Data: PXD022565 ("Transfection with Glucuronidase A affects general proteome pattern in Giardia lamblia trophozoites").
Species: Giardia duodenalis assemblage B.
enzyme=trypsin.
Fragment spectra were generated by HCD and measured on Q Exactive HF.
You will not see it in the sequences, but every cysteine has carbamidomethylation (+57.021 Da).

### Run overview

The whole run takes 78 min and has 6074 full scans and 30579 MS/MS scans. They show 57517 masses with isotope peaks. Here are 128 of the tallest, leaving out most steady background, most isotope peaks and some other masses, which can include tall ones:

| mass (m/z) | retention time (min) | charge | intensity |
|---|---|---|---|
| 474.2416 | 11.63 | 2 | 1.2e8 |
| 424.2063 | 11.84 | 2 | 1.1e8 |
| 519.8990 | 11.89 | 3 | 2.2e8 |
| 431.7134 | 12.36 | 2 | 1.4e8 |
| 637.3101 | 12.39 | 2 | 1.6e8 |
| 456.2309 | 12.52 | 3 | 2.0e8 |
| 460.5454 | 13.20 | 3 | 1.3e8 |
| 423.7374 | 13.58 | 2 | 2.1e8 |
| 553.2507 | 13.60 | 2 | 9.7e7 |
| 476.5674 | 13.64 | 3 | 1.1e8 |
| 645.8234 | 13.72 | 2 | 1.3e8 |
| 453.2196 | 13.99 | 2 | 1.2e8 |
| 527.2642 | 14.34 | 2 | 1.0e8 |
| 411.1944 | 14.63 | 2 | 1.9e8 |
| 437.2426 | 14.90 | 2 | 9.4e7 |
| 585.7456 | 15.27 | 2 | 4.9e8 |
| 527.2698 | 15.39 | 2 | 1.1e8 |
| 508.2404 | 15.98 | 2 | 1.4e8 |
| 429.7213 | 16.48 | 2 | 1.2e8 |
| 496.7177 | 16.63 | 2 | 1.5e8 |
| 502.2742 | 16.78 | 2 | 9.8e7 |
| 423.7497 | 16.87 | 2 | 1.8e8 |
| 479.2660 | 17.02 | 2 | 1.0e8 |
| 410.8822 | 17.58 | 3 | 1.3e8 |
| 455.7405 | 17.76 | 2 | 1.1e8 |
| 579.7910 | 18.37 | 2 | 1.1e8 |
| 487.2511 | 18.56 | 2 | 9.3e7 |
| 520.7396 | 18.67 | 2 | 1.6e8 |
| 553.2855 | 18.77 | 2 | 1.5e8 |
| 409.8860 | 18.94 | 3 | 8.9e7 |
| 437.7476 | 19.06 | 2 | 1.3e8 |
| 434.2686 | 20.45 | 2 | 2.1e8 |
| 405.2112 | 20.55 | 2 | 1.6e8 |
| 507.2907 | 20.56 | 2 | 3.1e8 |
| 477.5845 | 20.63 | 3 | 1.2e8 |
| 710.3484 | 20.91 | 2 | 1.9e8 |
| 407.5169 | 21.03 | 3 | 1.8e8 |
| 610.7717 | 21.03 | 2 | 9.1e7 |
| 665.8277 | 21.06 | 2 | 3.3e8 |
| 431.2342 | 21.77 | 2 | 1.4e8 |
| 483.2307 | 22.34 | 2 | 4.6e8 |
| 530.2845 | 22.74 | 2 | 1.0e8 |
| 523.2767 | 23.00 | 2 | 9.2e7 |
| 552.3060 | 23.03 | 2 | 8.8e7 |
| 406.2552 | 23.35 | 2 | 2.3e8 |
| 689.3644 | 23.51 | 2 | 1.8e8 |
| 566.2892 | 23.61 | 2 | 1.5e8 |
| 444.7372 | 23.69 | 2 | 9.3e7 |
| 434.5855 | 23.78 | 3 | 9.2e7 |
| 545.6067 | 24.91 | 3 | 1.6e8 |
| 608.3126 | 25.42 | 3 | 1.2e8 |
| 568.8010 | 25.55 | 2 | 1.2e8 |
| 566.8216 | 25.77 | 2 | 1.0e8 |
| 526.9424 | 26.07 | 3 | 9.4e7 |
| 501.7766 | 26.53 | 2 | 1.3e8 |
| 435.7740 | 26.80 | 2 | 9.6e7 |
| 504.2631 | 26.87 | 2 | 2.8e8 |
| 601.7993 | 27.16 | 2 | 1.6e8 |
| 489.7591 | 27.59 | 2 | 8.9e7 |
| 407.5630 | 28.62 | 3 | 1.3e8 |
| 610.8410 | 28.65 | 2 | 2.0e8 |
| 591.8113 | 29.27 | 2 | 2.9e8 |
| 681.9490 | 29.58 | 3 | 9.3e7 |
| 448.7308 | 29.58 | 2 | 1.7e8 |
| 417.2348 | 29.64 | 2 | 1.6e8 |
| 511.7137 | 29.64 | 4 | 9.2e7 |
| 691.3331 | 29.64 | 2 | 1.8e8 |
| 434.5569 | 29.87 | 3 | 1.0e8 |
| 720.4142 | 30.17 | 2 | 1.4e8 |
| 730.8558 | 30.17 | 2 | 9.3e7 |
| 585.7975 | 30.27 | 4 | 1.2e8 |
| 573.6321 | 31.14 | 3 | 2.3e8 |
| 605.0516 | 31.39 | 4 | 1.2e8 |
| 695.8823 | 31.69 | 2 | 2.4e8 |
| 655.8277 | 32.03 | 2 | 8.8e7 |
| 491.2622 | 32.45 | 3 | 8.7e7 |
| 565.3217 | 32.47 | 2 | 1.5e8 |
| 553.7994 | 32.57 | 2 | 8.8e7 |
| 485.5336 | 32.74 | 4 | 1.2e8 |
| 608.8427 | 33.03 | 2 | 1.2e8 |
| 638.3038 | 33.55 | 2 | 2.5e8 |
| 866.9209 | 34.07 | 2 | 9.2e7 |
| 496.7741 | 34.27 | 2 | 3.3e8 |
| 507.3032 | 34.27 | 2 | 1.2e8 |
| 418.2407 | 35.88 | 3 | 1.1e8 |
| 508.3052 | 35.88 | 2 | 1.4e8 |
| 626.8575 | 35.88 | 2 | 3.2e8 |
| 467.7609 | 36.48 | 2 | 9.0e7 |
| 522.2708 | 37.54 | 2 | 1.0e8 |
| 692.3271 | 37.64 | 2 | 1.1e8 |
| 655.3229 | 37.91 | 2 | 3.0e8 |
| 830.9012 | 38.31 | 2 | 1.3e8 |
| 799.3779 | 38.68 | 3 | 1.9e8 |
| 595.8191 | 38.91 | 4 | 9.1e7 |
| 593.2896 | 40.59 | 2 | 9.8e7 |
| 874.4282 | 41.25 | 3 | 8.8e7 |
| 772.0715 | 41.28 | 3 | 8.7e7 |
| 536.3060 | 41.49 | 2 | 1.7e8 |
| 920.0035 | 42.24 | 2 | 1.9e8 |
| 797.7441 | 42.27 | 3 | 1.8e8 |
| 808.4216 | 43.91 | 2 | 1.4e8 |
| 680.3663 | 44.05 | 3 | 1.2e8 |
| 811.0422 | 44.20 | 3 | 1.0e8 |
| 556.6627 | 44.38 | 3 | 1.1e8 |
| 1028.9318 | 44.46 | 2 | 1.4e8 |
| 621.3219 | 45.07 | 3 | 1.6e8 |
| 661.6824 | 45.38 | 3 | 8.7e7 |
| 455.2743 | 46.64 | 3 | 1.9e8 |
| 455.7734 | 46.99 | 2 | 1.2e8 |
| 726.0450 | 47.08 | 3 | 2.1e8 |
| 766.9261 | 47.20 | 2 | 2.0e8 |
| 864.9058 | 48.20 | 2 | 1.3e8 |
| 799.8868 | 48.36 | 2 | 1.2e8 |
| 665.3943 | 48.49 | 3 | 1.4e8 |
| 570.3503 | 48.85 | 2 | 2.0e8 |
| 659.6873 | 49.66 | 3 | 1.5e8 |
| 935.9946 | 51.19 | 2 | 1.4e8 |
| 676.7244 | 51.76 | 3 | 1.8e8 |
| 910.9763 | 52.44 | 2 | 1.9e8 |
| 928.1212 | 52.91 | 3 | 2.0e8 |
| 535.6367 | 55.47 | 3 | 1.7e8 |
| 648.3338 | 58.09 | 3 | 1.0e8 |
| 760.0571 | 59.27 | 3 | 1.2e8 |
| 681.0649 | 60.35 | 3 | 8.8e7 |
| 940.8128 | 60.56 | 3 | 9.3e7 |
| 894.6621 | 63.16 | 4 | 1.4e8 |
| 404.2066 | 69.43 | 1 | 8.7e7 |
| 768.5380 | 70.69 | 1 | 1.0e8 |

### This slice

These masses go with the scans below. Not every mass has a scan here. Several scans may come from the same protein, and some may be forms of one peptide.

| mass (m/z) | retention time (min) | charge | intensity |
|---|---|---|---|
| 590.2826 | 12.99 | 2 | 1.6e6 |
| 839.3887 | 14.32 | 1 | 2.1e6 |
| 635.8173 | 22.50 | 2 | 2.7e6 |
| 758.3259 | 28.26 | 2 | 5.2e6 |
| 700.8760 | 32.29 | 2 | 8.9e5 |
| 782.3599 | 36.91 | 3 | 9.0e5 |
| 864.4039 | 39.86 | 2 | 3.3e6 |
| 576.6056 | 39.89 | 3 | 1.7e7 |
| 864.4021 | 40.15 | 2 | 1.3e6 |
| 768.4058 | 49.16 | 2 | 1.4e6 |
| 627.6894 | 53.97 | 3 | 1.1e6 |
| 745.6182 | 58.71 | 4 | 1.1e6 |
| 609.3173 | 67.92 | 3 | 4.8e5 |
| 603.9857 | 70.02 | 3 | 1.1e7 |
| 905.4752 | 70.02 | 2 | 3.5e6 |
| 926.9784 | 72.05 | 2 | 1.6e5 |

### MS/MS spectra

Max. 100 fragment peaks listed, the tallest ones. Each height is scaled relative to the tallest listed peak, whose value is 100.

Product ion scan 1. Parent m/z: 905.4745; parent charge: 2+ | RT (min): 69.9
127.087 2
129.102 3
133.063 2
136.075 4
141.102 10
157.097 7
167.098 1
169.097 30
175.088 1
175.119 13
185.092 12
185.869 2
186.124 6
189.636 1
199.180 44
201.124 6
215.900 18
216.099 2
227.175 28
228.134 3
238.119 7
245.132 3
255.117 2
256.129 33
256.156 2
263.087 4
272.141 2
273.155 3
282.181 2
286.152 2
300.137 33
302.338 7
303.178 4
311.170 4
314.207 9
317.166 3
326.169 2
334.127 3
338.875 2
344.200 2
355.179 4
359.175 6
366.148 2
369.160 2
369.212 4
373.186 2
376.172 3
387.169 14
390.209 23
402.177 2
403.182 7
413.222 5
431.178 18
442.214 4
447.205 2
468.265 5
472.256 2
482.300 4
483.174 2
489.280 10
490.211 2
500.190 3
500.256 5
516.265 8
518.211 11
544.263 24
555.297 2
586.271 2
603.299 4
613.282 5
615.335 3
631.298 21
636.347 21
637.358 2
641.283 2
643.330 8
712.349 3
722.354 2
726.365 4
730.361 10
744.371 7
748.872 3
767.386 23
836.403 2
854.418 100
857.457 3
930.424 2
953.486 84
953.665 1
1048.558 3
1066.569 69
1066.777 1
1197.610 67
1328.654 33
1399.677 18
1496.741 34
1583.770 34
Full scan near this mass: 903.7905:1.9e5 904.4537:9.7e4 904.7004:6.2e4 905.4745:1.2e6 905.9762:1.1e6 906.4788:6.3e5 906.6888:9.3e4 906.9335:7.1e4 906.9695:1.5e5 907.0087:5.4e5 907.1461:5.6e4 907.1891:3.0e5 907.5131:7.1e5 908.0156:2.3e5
Candidates:
#1 LISPAMMLVSMFVSQR	0.99
Ion assignments:
141.10: PA-CO internal
157.10: SP-CO internal
169.10: PA internal
175.12: y1
185.09: SP internal
199.18: a2
201.12: IS internal
216.10: SQ internal
227.18: b2
238.12: SPA-H2O internal
245.13: ML internal
256.13: SPA internal
263.09: MM internal
286.15: y2-NH3
300.14: PAM internal
303.18: y2
314.21: b3
334.13: AMM internal
344.20: MLV internal
366.15: SMF internal
369.21: ISPA internal
373.19: y3-NH3
376.17: MML internal
387.17: SPAM internal
390.21: y3
431.18: PAMM internal
472.26: y4-NH3
482.30: b5
489.28: y4
544.26: PAMML internal
636.35: y5
643.33: PAMMLV internal
726.37: b7-H2O
744.37: b7
748.87: y13^2
767.39: y6
836.40: y7-H2O
854.42: y7
857.46: b8
953.49: y8
1048.56: y9-H2O
1066.57: y9
1197.61: y10
1328.65: y11
1399.68: y12
1496.74: y13
1583.77: y14

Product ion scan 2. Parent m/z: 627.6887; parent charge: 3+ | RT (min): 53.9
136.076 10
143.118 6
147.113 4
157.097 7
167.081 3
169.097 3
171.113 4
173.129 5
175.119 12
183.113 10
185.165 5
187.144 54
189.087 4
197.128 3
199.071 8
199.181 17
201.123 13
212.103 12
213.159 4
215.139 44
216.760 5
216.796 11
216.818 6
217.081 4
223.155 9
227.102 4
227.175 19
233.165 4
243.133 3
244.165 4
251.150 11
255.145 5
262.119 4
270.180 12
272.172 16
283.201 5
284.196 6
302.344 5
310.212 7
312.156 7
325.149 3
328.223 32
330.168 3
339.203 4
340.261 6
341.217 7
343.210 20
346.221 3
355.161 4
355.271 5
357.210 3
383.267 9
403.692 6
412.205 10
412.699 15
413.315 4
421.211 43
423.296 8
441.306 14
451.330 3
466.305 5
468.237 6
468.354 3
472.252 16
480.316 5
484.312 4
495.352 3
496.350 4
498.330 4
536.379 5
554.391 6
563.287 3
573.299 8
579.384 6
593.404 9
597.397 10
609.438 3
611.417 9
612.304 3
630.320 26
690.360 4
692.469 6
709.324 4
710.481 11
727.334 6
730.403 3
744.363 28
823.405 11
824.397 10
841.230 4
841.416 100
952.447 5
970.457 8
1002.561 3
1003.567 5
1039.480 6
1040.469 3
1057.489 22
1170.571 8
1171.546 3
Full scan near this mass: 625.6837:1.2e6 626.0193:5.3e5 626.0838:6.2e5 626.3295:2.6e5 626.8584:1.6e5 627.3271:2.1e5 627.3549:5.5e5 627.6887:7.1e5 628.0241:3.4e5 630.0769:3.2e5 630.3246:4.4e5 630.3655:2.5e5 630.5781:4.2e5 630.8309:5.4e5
Candidates:
#1 TLLLLGVLSEPNGTEAPR via the M+1 peak	0.99
Ion assignments:
143.12: LG-CO internal
157.10: GV internal
169.10: AP internal
171.11: LG internal
173.13: LS-CO internal
175.12: y1
183.11: LS-H2O internal
185.17: VL-CO internal
187.14: a2
189.09: SE-CO internal
197.13: b2-H2O
199.07: SE-H2O internal
199.18: LL-CO internal
201.12: LS internal
212.10: PN internal
213.16: VL internal
215.14: b2
217.08: SE internal
227.10: EP internal
227.18: LL internal
255.15: y2-NH3
270.18: LGV internal
272.17: y2
284.20: LLG internal
310.21: b3-H2O
312.16: LSE-H2O internal
328.22: b3
330.17: LSE internal
340.26: LLL internal
343.21: y3
357.21: GVLS internal
383.27: LLGV internal
412.21: y8-H2O^2
412.70: y8-NH3^2
413.32: a4
421.21: y8^2
423.30: b4-H2O
441.31: b4
472.25: y4
536.38: b5-H2O
554.39: b5
573.30: y5
593.40: b6-H2O
611.42: b6
612.30: y6-H2O
630.32: y6
692.47: b7-H2O
710.48: b7
727.33: y7-NH3
744.36: y7
823.41: y8-H2O
824.40: y8-NH3
841.42: y8
952.45: y9-H2O
970.46: y9
1039.48: y10-H2O
1040.47: y10-NH3
1057.49: y10
1170.57: y11

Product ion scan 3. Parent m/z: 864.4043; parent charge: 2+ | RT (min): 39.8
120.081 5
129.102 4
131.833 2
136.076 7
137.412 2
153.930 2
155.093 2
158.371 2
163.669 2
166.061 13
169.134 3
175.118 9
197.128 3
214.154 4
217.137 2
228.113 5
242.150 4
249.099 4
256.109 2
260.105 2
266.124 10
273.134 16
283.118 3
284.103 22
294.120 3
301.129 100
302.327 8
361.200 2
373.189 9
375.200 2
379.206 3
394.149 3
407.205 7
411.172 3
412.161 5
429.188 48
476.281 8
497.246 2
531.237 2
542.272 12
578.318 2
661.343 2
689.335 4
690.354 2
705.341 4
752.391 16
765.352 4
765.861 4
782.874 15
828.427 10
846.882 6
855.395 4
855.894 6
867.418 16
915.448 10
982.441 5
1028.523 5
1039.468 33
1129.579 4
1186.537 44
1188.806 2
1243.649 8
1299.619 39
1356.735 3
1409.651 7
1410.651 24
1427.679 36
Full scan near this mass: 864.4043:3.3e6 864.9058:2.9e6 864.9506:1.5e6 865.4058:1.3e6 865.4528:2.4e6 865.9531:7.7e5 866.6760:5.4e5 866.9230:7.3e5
Candidates:
#1 YHQLFGDDFESTLR	0.99
Ion assignments:
120.08: imm. F
136.08: imm. Y
175.12: y1
214.15: QL-CO internal
242.15: QL internal
266.12: HQ internal
273.13: a2
283.12: b2-H2O
301.13: b2
379.21: HQL internal
411.17: b3-H2O
412.16: b3-NH3
429.19: b3
476.28: y4
542.27: b4
661.34: a5
689.34: b5
705.34: y12-H2O^2
752.39: y6
782.87: y13^2
855.40: prec-H2O^2
855.89: prec-NH3^2
867.42: y7
982.44: y8
1039.47: y9
1186.54: y10
1299.62: y11
1410.65: y12-NH3
1427.68: y12
Likely co-fragmented peptide: IMQINTLSPQLDEAR [z=2] - b3 373.19, y3 375.20, y8 915.45, y10 1129.58

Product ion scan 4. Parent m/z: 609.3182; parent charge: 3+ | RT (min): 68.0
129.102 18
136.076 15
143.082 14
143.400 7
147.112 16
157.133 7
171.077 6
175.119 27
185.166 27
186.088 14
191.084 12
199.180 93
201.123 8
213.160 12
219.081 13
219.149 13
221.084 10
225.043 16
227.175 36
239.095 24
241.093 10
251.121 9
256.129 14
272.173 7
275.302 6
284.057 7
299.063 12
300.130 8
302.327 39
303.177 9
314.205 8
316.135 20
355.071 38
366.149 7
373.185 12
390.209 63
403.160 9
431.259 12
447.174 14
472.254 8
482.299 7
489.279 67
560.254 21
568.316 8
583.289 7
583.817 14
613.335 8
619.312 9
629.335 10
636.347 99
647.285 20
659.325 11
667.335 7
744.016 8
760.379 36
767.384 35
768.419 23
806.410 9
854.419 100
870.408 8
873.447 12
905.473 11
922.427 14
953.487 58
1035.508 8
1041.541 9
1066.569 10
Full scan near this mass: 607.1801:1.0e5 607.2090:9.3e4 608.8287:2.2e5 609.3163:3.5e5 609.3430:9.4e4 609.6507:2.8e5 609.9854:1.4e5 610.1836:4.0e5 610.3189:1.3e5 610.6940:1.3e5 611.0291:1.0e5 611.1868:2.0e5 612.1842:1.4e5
Compared with scan 1, this peptide measures about 16.00 Da heavier. Recurring here: that scan's y2, y3, y4, y5, y6, y7, y8 and y9. Shifted by that mass: scan 1's b7 to 760.38, b8 to 873.45.
Candidates:
#1 LISPAMM[Oxidation]LVSMFVSQR	0.50
#2 LISPAM[Oxidation]MLVSMFVSQR	0.50
Localization is not certain.
Ion assignments under the best match:
175.12: y1
185.17: LV-CO internal
191.08: SM-CO internal
199.18: a2
201.12: IS internal
213.16: LV internal
219.08: SM internal
227.18: b2
256.13: SPA internal
303.18: y2
314.21: b3
366.15: SMF internal
373.19: y3-NH3
390.21: y3
447.17: PAMM[Oxidation] internal
472.25: y4-NH3
482.30: b5
489.28: y4
560.25: PAMM[Oxidation]L internal
613.34: b6
619.31: y5-NH3
636.35: y5
659.33: PAMM[Oxidation]LV internal
760.38: b7
767.38: y6
854.42: y7
873.45: b8
953.49: y8
1041.54: b10-H2O
1066.57: y9

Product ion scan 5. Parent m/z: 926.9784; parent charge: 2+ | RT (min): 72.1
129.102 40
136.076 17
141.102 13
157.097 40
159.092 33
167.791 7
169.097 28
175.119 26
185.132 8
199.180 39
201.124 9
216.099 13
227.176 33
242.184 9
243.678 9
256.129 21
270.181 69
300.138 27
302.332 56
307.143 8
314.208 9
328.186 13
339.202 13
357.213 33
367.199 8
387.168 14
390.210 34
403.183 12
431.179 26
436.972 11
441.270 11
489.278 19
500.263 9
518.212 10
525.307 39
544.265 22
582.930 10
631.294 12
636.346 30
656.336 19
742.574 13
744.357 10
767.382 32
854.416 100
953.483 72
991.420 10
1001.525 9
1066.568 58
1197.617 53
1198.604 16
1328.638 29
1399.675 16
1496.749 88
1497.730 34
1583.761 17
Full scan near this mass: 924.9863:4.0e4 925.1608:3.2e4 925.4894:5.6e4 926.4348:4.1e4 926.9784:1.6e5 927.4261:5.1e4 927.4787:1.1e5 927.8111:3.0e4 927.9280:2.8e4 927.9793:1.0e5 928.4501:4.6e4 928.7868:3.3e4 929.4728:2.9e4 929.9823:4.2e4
Against scan 1, the neutral mass is about 43.01 Da heavier. Recurring here: scan 1's y7, y8, y9, y10, y11, y12, y13 and y14. Shifted by that mass: scan 1's b2 to 270.18, b3 to 357.21, b5 to 525.31.
Candidates:
#1 [Carbamyl]-LISPAMMLVSMFVSQR	0.90
Ion assignments:
129.10: a1
141.10: PA-CO internal
157.10: b1
169.10: PA internal
175.12: y1
201.12: IS internal
216.10: SQ internal
242.18: a2
256.13: SPA internal
270.18: b2
300.14: PAM internal
339.20: b3-H2O
357.21: b3
387.17: SPAM internal
390.21: y3
431.18: PAMM internal
489.28: y4
525.31: b5
544.27: PAMML internal
636.35: y5
656.34: b6
767.38: y6
854.42: y7
953.48: y8
1066.57: y9
1197.62: y10
1328.64: y11
1399.68: y12
1496.75: y13
1583.76: y14

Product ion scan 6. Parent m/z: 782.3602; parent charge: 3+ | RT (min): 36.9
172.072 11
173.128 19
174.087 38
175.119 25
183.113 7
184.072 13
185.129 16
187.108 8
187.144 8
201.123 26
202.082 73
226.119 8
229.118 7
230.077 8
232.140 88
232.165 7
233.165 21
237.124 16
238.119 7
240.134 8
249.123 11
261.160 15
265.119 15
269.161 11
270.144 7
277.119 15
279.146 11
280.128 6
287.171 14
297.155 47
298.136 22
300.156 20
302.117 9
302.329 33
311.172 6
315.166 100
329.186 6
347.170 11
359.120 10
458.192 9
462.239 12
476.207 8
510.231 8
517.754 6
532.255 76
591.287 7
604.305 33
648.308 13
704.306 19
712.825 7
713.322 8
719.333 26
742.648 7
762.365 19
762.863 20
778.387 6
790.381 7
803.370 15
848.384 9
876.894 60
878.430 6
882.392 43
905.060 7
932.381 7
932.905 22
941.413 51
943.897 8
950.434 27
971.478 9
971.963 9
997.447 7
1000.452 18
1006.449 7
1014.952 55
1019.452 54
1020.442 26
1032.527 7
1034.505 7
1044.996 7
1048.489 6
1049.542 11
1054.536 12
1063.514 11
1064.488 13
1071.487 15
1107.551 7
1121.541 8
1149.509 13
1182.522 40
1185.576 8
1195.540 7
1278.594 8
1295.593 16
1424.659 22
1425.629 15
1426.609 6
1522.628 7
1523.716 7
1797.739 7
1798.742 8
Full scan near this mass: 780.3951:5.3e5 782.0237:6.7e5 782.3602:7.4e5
Candidates:
#1 NSLFEGGDVELYHYDKEDGR via the M+2 peak	0.99
Ion assignments:
173.13: SL-CO internal
174.09: y3^2
175.12: y1
183.11: SL-H2O internal
184.07: b2-H2O
201.12: SL internal
202.08: b2
229.12: VE internal
230.08: GGD internal
232.14: y2
233.17: LF-CO internal
249.12: FE-CO internal
261.16: LF internal
277.12: FE internal
287.17: a3
297.16: b3-H2O
298.14: b3-NH3
315.17: b3
347.17: y3
359.12: EGGD internal
458.19: y4-H2O
462.24: b4
476.21: y4
510.23: y8^2
604.31: y5
648.31: b6
704.31: y11-NH3^2
712.83: y11^2
713.32: y11^2+i
719.33: y6
762.37: y12^2
762.86: y12^2+i
848.38: y14^2
876.89: y15^2
882.39: y7
932.91: y16-NH3^2
941.41: y16^2
1006.45: y17-NH3^2
1014.95: y17^2
1019.45: y8
1071.49: y18^2
1182.52: y9
1278.59: y10-NH3
1295.59: y10
1424.66: y11
1523.72: y12

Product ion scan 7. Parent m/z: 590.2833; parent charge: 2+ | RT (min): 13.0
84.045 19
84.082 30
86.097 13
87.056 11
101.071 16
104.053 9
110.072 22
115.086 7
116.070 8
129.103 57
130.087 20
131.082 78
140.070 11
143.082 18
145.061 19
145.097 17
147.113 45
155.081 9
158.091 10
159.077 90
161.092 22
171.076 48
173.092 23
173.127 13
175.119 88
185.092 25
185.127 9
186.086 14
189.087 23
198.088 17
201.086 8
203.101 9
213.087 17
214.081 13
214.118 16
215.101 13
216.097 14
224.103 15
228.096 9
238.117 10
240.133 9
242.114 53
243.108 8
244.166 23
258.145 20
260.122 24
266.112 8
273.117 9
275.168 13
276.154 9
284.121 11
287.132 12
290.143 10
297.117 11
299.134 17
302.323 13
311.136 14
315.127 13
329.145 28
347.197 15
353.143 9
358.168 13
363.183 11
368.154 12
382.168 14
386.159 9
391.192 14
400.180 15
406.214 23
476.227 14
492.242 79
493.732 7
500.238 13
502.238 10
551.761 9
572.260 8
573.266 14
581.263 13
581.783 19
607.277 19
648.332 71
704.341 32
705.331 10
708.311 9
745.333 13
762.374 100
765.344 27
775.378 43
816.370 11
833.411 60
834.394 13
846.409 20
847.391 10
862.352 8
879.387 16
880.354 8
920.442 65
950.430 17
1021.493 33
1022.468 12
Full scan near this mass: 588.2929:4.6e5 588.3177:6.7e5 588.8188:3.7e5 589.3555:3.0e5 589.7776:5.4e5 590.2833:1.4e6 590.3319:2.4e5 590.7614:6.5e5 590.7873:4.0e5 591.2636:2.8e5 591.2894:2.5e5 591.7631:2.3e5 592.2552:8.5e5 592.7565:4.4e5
Candidates:
#1 SATSANGVTTDR	0.99
Ion assignments:
87.06: imm. N
131.08: a2
145.10: AT-CO internal
155.08: AT-H2O internal
158.09: y1-NH3
159.08: b2
161.09: TS-CO internal
171.08: TS-H2O internal
173.09: AT internal
175.12: y1
185.09: TT-H2O internal
186.09: AN internal
189.09: TS internal
203.10: TT internal
240.13: GVT-H2O internal
242.11: b3-H2O
243.11: ANG internal
258.15: GVT internal
260.12: b3
273.12: y2-NH3
290.14: y2
329.15: b4-H2O
391.19: y3
400.18: b5-H2O
492.24: y4
648.33: y6
762.37: y7
833.41: y8
920.44: y9
1021.49: y10

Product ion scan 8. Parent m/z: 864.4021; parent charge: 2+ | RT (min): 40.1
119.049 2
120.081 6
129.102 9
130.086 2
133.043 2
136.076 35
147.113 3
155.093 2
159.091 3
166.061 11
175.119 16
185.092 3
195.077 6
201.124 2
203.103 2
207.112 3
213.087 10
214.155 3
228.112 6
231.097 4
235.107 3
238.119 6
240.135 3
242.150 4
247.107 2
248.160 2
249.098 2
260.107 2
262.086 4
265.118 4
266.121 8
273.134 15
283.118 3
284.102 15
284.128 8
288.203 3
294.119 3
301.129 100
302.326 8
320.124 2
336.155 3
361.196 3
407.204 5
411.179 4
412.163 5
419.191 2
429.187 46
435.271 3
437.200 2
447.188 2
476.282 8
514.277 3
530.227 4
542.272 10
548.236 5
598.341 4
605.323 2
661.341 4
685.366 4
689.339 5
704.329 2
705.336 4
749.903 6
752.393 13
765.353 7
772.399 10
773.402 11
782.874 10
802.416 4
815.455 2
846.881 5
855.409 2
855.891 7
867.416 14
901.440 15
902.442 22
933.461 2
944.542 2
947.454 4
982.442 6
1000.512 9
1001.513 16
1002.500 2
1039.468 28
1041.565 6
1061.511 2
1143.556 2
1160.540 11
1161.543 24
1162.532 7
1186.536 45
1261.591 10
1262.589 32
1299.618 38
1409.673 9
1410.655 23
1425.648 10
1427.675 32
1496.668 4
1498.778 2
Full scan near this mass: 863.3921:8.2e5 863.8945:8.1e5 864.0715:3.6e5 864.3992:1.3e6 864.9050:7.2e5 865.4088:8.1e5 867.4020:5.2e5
The same precursor as scan 3 and at about the same time. The peaks in common include that scan's y6, y7, y8, y9, y10, y11, y12 and y13^2.
Candidates:
#1 YHQLFGDDFESTLR	0.99
Ion assignments:
120.08: imm. F
136.08: imm. Y
175.12: y1
214.16: QL-CO internal
242.15: QL internal
273.13: a2
283.12: b2-H2O
288.20: y2
301.13: b2
320.12: FGD internal
411.18: b3-H2O
412.16: b3-NH3
429.19: b3
476.28: y4
514.28: a4
542.27: b4
605.32: y5
661.34: a5
689.34: b5
705.34: y12-H2O^2
752.39: y6
782.87: y13^2
855.89: prec-NH3^2
867.42: y7
982.44: y8
1039.47: y9
1186.54: y10
1299.62: y11
1409.67: y12-H2O
1410.66: y12-NH3
1427.68: y12
Likely co-fragmented peptide: ETAYTCVESSYFLR [z=2] - b2 231.10, y3 435.27, y5 685.37, y6 772.40, y7 901.44, y8 1000.51, y9 1160.54, y10 1261.59

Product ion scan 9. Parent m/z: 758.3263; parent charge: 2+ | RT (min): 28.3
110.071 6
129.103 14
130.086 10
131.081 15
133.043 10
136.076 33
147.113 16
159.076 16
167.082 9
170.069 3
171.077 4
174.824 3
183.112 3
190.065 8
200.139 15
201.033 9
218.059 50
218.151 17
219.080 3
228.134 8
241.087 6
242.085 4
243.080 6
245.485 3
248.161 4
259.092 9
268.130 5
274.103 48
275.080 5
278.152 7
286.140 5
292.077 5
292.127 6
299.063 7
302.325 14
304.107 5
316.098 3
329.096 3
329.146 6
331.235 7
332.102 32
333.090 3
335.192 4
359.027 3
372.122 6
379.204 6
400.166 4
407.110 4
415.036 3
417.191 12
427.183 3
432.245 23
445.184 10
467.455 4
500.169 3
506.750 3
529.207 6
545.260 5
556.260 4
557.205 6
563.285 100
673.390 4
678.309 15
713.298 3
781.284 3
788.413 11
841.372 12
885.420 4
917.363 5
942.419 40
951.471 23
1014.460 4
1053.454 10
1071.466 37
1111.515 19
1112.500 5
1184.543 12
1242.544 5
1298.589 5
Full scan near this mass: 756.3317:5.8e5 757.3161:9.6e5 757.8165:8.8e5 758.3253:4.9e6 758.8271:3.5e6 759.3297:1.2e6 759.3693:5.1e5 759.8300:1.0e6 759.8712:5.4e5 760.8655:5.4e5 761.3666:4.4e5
Candidates:
#1 SADMCYDQDVIAK	0.99
Ion assignments:
129.10: y1-H2O
130.09: y1-NH3
131.08: a2
133.04: imm. C(cam)
136.08: imm. Y
147.11: y1
159.08: b2
200.14: y2-H2O
218.15: y2
274.10: b3
331.24: y3
556.26: y9^2
673.39: y6
788.41: y7
951.47: y8
1111.52: y9
1242.54: y10

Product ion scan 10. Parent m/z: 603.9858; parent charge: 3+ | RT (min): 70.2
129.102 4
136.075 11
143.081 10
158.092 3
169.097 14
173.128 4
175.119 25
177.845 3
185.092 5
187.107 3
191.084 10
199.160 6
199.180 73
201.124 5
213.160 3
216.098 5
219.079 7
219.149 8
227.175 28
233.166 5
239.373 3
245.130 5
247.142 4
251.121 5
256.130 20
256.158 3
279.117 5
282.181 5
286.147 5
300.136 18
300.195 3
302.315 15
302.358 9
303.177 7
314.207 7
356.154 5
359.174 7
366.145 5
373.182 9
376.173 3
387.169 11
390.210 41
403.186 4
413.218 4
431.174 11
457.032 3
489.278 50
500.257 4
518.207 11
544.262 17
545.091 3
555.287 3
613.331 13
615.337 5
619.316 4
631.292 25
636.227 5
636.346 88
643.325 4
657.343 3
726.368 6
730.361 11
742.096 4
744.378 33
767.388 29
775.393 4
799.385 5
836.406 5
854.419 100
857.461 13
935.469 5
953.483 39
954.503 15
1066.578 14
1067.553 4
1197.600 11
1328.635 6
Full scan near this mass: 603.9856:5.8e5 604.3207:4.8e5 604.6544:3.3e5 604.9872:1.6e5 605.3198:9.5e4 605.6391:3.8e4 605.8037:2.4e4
The same neutral mass as scan 1, at another charge and at about the same time. The peaks in common include that scan's y2, y3, y4, y5, y6, y7, y8 and y9.
Candidates:
#1 LISPAMMLVSMFVSQR	0.99
Ion assignments:
158.09: y1-NH3
169.10: PA internal
173.13: IS-CO internal
175.12: y1
185.09: SP internal
187.11: VS internal
191.08: SM-CO internal
199.18: a2
201.12: IS internal
213.16: LV internal
216.10: SQ internal
219.08: SM internal
219.15: FV-CO internal
227.18: b2
245.13: ML internal
247.14: FV internal
251.12: MF-CO internal
256.13: SPA internal
279.12: MF internal
286.15: y2-NH3
300.14: PAM internal
303.18: y2
314.21: b3
366.15: SMF internal
373.18: y3-NH3
376.17: MML internal
387.17: SPAM internal
390.21: y3
431.17: PAMM internal
489.28: y4
544.26: PAMML internal
613.33: b6
619.32: y5-NH3
636.35: y5
726.37: b7-H2O
744.38: b7
767.39: y6
836.41: y7-H2O
854.42: y7
857.46: b8
935.47: y8-H2O
953.48: y8
1066.58: y9

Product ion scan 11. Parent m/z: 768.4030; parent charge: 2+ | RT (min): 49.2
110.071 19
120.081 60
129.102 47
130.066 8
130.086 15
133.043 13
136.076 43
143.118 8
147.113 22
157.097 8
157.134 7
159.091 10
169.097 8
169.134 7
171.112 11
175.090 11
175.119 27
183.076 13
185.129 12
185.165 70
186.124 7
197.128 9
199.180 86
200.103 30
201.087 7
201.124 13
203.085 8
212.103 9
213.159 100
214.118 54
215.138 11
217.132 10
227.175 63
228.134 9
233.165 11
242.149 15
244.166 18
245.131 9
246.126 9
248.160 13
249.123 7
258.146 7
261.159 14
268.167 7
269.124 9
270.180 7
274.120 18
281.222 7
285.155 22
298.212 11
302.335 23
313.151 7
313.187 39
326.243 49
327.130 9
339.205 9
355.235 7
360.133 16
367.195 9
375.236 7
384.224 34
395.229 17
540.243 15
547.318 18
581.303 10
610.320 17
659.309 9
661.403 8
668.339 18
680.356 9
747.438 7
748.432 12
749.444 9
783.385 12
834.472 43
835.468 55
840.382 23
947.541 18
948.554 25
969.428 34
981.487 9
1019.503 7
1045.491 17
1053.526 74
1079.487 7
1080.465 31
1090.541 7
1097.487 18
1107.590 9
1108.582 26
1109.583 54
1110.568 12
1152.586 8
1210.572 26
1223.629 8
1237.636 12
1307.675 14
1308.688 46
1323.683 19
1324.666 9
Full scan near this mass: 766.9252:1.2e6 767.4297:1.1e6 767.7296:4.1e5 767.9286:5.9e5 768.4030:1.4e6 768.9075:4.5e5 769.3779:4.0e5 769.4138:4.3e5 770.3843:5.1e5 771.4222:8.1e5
Candidates:
#1 LVLLQEGDSWFTK	0.90
Ion assignments:
120.08: imm. F
129.10: y1-H2O
130.09: y1-NH3
147.11: y1
159.09: imm. W
185.17: a2
213.16: b2
248.16: y2
326.24: b3
355.24: LLQ internal
395.23: y3
540.24: y9-H2O^2
581.30: y4
668.34: y5
840.38: y7
969.43: y8
1079.49: y9-H2O
1080.47: y9-NH3
1097.49: y9
1210.57: y10
Likely co-fragmented peptide: LIAQCISSITASLR [z=2] - y1 175.12, b2 227.18, b3 298.21, y3 375.24, y5 547.32, y7 747.44, y8 834.47

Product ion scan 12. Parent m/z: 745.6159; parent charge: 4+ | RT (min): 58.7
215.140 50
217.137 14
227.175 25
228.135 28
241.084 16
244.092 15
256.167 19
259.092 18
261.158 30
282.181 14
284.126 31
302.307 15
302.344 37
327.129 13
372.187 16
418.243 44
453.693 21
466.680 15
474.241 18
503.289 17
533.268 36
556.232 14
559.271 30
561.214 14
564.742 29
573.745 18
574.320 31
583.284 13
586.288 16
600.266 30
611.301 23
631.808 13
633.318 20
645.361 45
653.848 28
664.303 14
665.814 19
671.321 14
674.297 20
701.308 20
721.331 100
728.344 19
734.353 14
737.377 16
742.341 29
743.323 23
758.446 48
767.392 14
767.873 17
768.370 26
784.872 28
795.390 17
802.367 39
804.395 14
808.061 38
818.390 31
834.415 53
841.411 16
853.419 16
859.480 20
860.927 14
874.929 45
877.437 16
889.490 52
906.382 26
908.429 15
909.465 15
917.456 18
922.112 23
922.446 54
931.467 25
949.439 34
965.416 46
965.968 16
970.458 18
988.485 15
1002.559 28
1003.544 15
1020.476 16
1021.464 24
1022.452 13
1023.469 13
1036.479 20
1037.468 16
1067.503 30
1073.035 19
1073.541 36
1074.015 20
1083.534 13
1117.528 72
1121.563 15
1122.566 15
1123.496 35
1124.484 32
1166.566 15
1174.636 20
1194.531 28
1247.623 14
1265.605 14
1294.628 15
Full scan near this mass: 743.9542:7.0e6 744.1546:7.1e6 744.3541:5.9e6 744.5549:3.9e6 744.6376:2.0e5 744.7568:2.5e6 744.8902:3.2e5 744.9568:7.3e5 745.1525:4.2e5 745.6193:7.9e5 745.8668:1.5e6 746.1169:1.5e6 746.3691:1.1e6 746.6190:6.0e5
Candidates:
#1 EELDALREEVQVLNEELEVMHGQNR	0.99
Ion assignments:
241.08: b2-H2O
259.09: b2
474.24: y4
533.27: y9-H2O^2
611.30: y5
671.32: b6
728.34: y12^2
742.34: y6
784.87: y13^2
808.06: y20^3
834.42: y14^2
841.41: y7
970.46: y8
1067.50: b9-H2O
1083.53: y9
1166.57: b10-H2O
1294.63: b11-H2O

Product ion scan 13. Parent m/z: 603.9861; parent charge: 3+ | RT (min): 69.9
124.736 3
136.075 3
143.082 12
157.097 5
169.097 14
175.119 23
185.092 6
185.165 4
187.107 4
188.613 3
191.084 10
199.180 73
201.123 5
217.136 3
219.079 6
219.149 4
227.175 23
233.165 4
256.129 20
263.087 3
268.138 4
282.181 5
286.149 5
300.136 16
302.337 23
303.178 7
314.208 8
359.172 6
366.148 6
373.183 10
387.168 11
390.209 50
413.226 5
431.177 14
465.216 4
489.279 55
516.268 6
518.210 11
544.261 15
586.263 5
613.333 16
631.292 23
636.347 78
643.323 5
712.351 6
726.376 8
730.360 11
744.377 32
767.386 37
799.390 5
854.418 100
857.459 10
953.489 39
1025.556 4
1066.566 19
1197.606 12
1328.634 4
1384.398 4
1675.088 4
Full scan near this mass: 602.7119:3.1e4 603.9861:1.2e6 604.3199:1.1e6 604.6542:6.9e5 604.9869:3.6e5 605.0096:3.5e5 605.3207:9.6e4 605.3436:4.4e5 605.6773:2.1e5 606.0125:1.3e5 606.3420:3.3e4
The same precursor as scan 10 and at about the same time. Shared peaks include that scan's y2, y3, y4, y5, y6, y7, y8 and y9.
Candidates:
#1 LISPAMMLVSMFVSQR	0.99
Ion assignments:
157.10: SP-CO internal
169.10: PA internal
175.12: y1
185.09: SP internal
187.11: VS internal
191.08: SM-CO internal
199.18: a2
201.12: IS internal
219.08: SM internal
227.18: b2
256.13: SPA internal
263.09: MM internal
286.15: y2-NH3
300.14: PAM internal
303.18: y2
314.21: b3
366.15: SMF internal
373.18: y3-NH3
387.17: SPAM internal
390.21: y3
431.18: PAMM internal
465.22: VSMF internal
489.28: y4
544.26: PAMML internal
613.33: b6
636.35: y5
726.38: b7-H2O
744.38: b7
767.39: y6
854.42: y7
857.46: b8
953.49: y8
1025.56: b10-H2O
1066.57: y9
1197.61: y10
1328.63: y11

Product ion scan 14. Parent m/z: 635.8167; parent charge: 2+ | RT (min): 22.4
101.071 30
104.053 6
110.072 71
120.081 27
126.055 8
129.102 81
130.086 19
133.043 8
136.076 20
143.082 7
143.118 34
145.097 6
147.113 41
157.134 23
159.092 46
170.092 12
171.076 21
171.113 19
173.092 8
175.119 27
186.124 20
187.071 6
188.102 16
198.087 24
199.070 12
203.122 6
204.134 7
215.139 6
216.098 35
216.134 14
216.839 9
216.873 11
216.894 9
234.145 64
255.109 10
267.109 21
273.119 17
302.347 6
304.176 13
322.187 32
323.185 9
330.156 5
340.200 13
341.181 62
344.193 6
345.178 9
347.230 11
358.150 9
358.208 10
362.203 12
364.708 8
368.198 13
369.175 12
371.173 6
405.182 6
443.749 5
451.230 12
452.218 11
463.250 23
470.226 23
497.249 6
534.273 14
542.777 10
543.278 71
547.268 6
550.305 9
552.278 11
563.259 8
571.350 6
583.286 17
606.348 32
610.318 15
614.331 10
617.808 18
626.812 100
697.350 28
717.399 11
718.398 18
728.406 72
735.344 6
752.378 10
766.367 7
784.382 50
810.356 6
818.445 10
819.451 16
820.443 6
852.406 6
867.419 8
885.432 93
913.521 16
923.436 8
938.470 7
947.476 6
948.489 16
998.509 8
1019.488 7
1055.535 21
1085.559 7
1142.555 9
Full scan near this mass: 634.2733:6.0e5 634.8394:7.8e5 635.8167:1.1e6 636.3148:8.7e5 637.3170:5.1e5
Candidates:
#1 QSGITSSFTQSK	0.99
Ion assignments:
101.07: a1
120.08: imm. F
129.10: y1-H2O
130.09: y1-NH3
147.11: y1
188.10: a2
198.09: b2-H2O
199.07: b2-NH3
216.10: b2
216.13: y2-H2O
234.15: y2
255.11: b3-H2O
273.12: b3
344.19: y3-H2O
345.18: y3-NH3
362.20: y3
369.18: b4-NH3
463.25: y4
470.23: b5-NH3
610.32: y5
626.81: prec-H2O^2
697.35: y6
766.37: y7-H2O
784.38: y7
867.42: y8-H2O
885.43: y8
998.51: y9
1055.54: y10
Likely co-fragmented peptide: AIHETPCIISK [z=2] - b3 322.19, y3 347.23, b4 451.23, b5 552.28, y6 717.40, y7 818.45

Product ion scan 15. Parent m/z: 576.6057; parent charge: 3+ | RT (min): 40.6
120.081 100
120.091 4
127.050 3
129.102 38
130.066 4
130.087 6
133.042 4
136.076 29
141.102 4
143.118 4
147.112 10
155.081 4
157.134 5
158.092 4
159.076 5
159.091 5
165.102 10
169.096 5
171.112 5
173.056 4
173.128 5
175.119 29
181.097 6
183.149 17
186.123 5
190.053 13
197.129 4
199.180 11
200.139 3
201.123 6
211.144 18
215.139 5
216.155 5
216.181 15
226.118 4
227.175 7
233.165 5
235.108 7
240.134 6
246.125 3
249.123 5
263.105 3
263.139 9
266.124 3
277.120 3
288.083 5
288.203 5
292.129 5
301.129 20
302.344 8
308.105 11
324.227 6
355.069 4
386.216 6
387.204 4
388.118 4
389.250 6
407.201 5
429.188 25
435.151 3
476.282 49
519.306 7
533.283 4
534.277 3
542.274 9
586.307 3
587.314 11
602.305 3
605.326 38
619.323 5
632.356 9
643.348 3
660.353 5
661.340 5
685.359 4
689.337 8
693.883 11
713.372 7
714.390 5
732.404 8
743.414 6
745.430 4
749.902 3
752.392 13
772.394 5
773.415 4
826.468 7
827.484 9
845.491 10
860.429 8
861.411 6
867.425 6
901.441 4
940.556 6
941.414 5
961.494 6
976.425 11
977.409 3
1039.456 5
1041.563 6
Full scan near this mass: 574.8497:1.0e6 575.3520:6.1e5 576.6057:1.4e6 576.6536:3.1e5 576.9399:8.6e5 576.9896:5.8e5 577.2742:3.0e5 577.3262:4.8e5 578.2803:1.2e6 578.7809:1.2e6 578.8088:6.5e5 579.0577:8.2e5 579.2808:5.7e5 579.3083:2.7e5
Same neutral mass as scan 3, in a different charge state. Shared peaks include scan 3's b3, b4, b5, y1, y4, y6, y7 and y9.
Candidates:
#1 YHQLFGDDFESTLR	0.99
Ion assignments:
120.08: imm. F
136.08: imm. Y
158.09: y1-NH3
173.06: GD internal
175.12: y1
186.12: y3-H2O^2
197.13: TL-H2O internal
215.14: TL internal
249.12: FE-CO internal
266.12: HQ internal
277.12: FE internal
288.08: GDD internal
288.20: y2
301.13: b2
389.25: y3
429.19: b3
435.15: FGDD internal
476.28: y4
542.27: b4
587.31: y5-H2O
605.33: y5
689.34: b5
752.39: y6
867.43: y7
976.43: b8
1039.46: y9

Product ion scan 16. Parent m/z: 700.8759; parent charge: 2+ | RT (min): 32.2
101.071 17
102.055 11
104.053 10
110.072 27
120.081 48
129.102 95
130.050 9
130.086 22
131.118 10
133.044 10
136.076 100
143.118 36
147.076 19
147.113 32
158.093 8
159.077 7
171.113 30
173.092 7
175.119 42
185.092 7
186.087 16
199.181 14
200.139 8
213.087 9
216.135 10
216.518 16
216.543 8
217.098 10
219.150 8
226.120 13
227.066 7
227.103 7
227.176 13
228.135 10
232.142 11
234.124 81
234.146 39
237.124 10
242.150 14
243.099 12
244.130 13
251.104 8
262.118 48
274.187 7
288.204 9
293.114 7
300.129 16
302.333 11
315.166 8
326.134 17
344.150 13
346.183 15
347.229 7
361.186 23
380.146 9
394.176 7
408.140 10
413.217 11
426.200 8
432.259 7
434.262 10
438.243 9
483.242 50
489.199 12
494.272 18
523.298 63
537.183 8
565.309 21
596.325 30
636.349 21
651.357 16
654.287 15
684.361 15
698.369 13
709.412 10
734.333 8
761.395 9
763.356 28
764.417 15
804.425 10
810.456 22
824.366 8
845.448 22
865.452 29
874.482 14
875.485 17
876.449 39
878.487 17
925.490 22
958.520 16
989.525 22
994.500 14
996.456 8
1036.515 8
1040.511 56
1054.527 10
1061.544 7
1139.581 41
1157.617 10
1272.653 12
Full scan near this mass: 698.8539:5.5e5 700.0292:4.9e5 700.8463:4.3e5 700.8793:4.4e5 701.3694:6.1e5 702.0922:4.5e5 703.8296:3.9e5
Candidates:
#1 KDAQLFTYSISK	0.99
Ion assignments:
101.07: imm. Q
120.08: imm. F
129.10: y1-H2O
130.09: y1-NH3
136.08: imm. Y
147.11: y1
216.14: a2
226.12: b2-H2O
227.10: b2-NH3
234.15: y2
244.13: b2
315.17: b3
347.23: y3
426.20: b4-NH3
434.26: y4
698.37: y6
804.43: b7
845.45: y7
958.52: y8
1036.52: b9-H2O
1054.53: b9
1157.62: y10
1272.65: y11
Likely co-fragmented peptide: NFVDDTLIHNGR [z=2] - y1 175.12, y2 232.14, b2 262.12, y3 346.18, b3 361.19, y4 483.24, y5 596.33, y6 709.41, y7 810.46, y8 925.49, y9 1040.51, y10 1139.58

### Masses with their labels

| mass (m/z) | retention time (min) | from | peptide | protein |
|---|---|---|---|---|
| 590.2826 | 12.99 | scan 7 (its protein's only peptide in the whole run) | SATSANGVTTDR | CFA20 domain-containing protein (A0A132NW88) (rests on one peptide) |
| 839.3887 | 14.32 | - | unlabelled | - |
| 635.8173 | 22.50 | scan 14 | QSGITSSFTQSK | - |
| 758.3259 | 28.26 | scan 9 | SADMCYDQDVIAK | - |
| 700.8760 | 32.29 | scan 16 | KDAQLFTYSISK | Uncharacterized protein (A0A132NY34) |
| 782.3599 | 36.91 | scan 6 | NSLFEGGDVELYHYDKEDGR via the M+2 peak | - |
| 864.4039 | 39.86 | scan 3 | YHQLFGDDFESTLR | - |
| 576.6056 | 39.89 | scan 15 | YHQLFGDDFESTLR | - |
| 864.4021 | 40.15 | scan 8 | YHQLFGDDFESTLR | - |
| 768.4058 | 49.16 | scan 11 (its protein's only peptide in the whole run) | LVLLQEGDSWFTK | Uncharacterized protein (A0A132NXL2) (rests on one peptide) |
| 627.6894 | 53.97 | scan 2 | TLLLLGVLSEPNGTEAPR via the M+1 peak | - |
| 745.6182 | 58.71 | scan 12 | EELDALREEVQVLNEELEVMHGQNR | - |
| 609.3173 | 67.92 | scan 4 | LISPAMM[Oxidation]LVSMFVSQR (site uncertain) | Uncharacterized protein (A0A132NY34) |
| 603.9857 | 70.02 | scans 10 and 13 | LISPAMMLVSMFVSQR | Uncharacterized protein (A0A132NY34) |
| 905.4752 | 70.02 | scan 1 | LISPAMMLVSMFVSQR | Uncharacterized protein (A0A132NY34) |
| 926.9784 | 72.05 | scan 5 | [Carbamyl]-LISPAMMLVSMFVSQR | Uncharacterized protein (A0A132NY34) |

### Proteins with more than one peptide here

- Scans 1, 4, 5, 10, 13 and 16: 2 peptides of Uncharacterized protein (QR46_0969, A0A132NY34). These scans cover residues 162-173 and 186-201 of its 258 residues.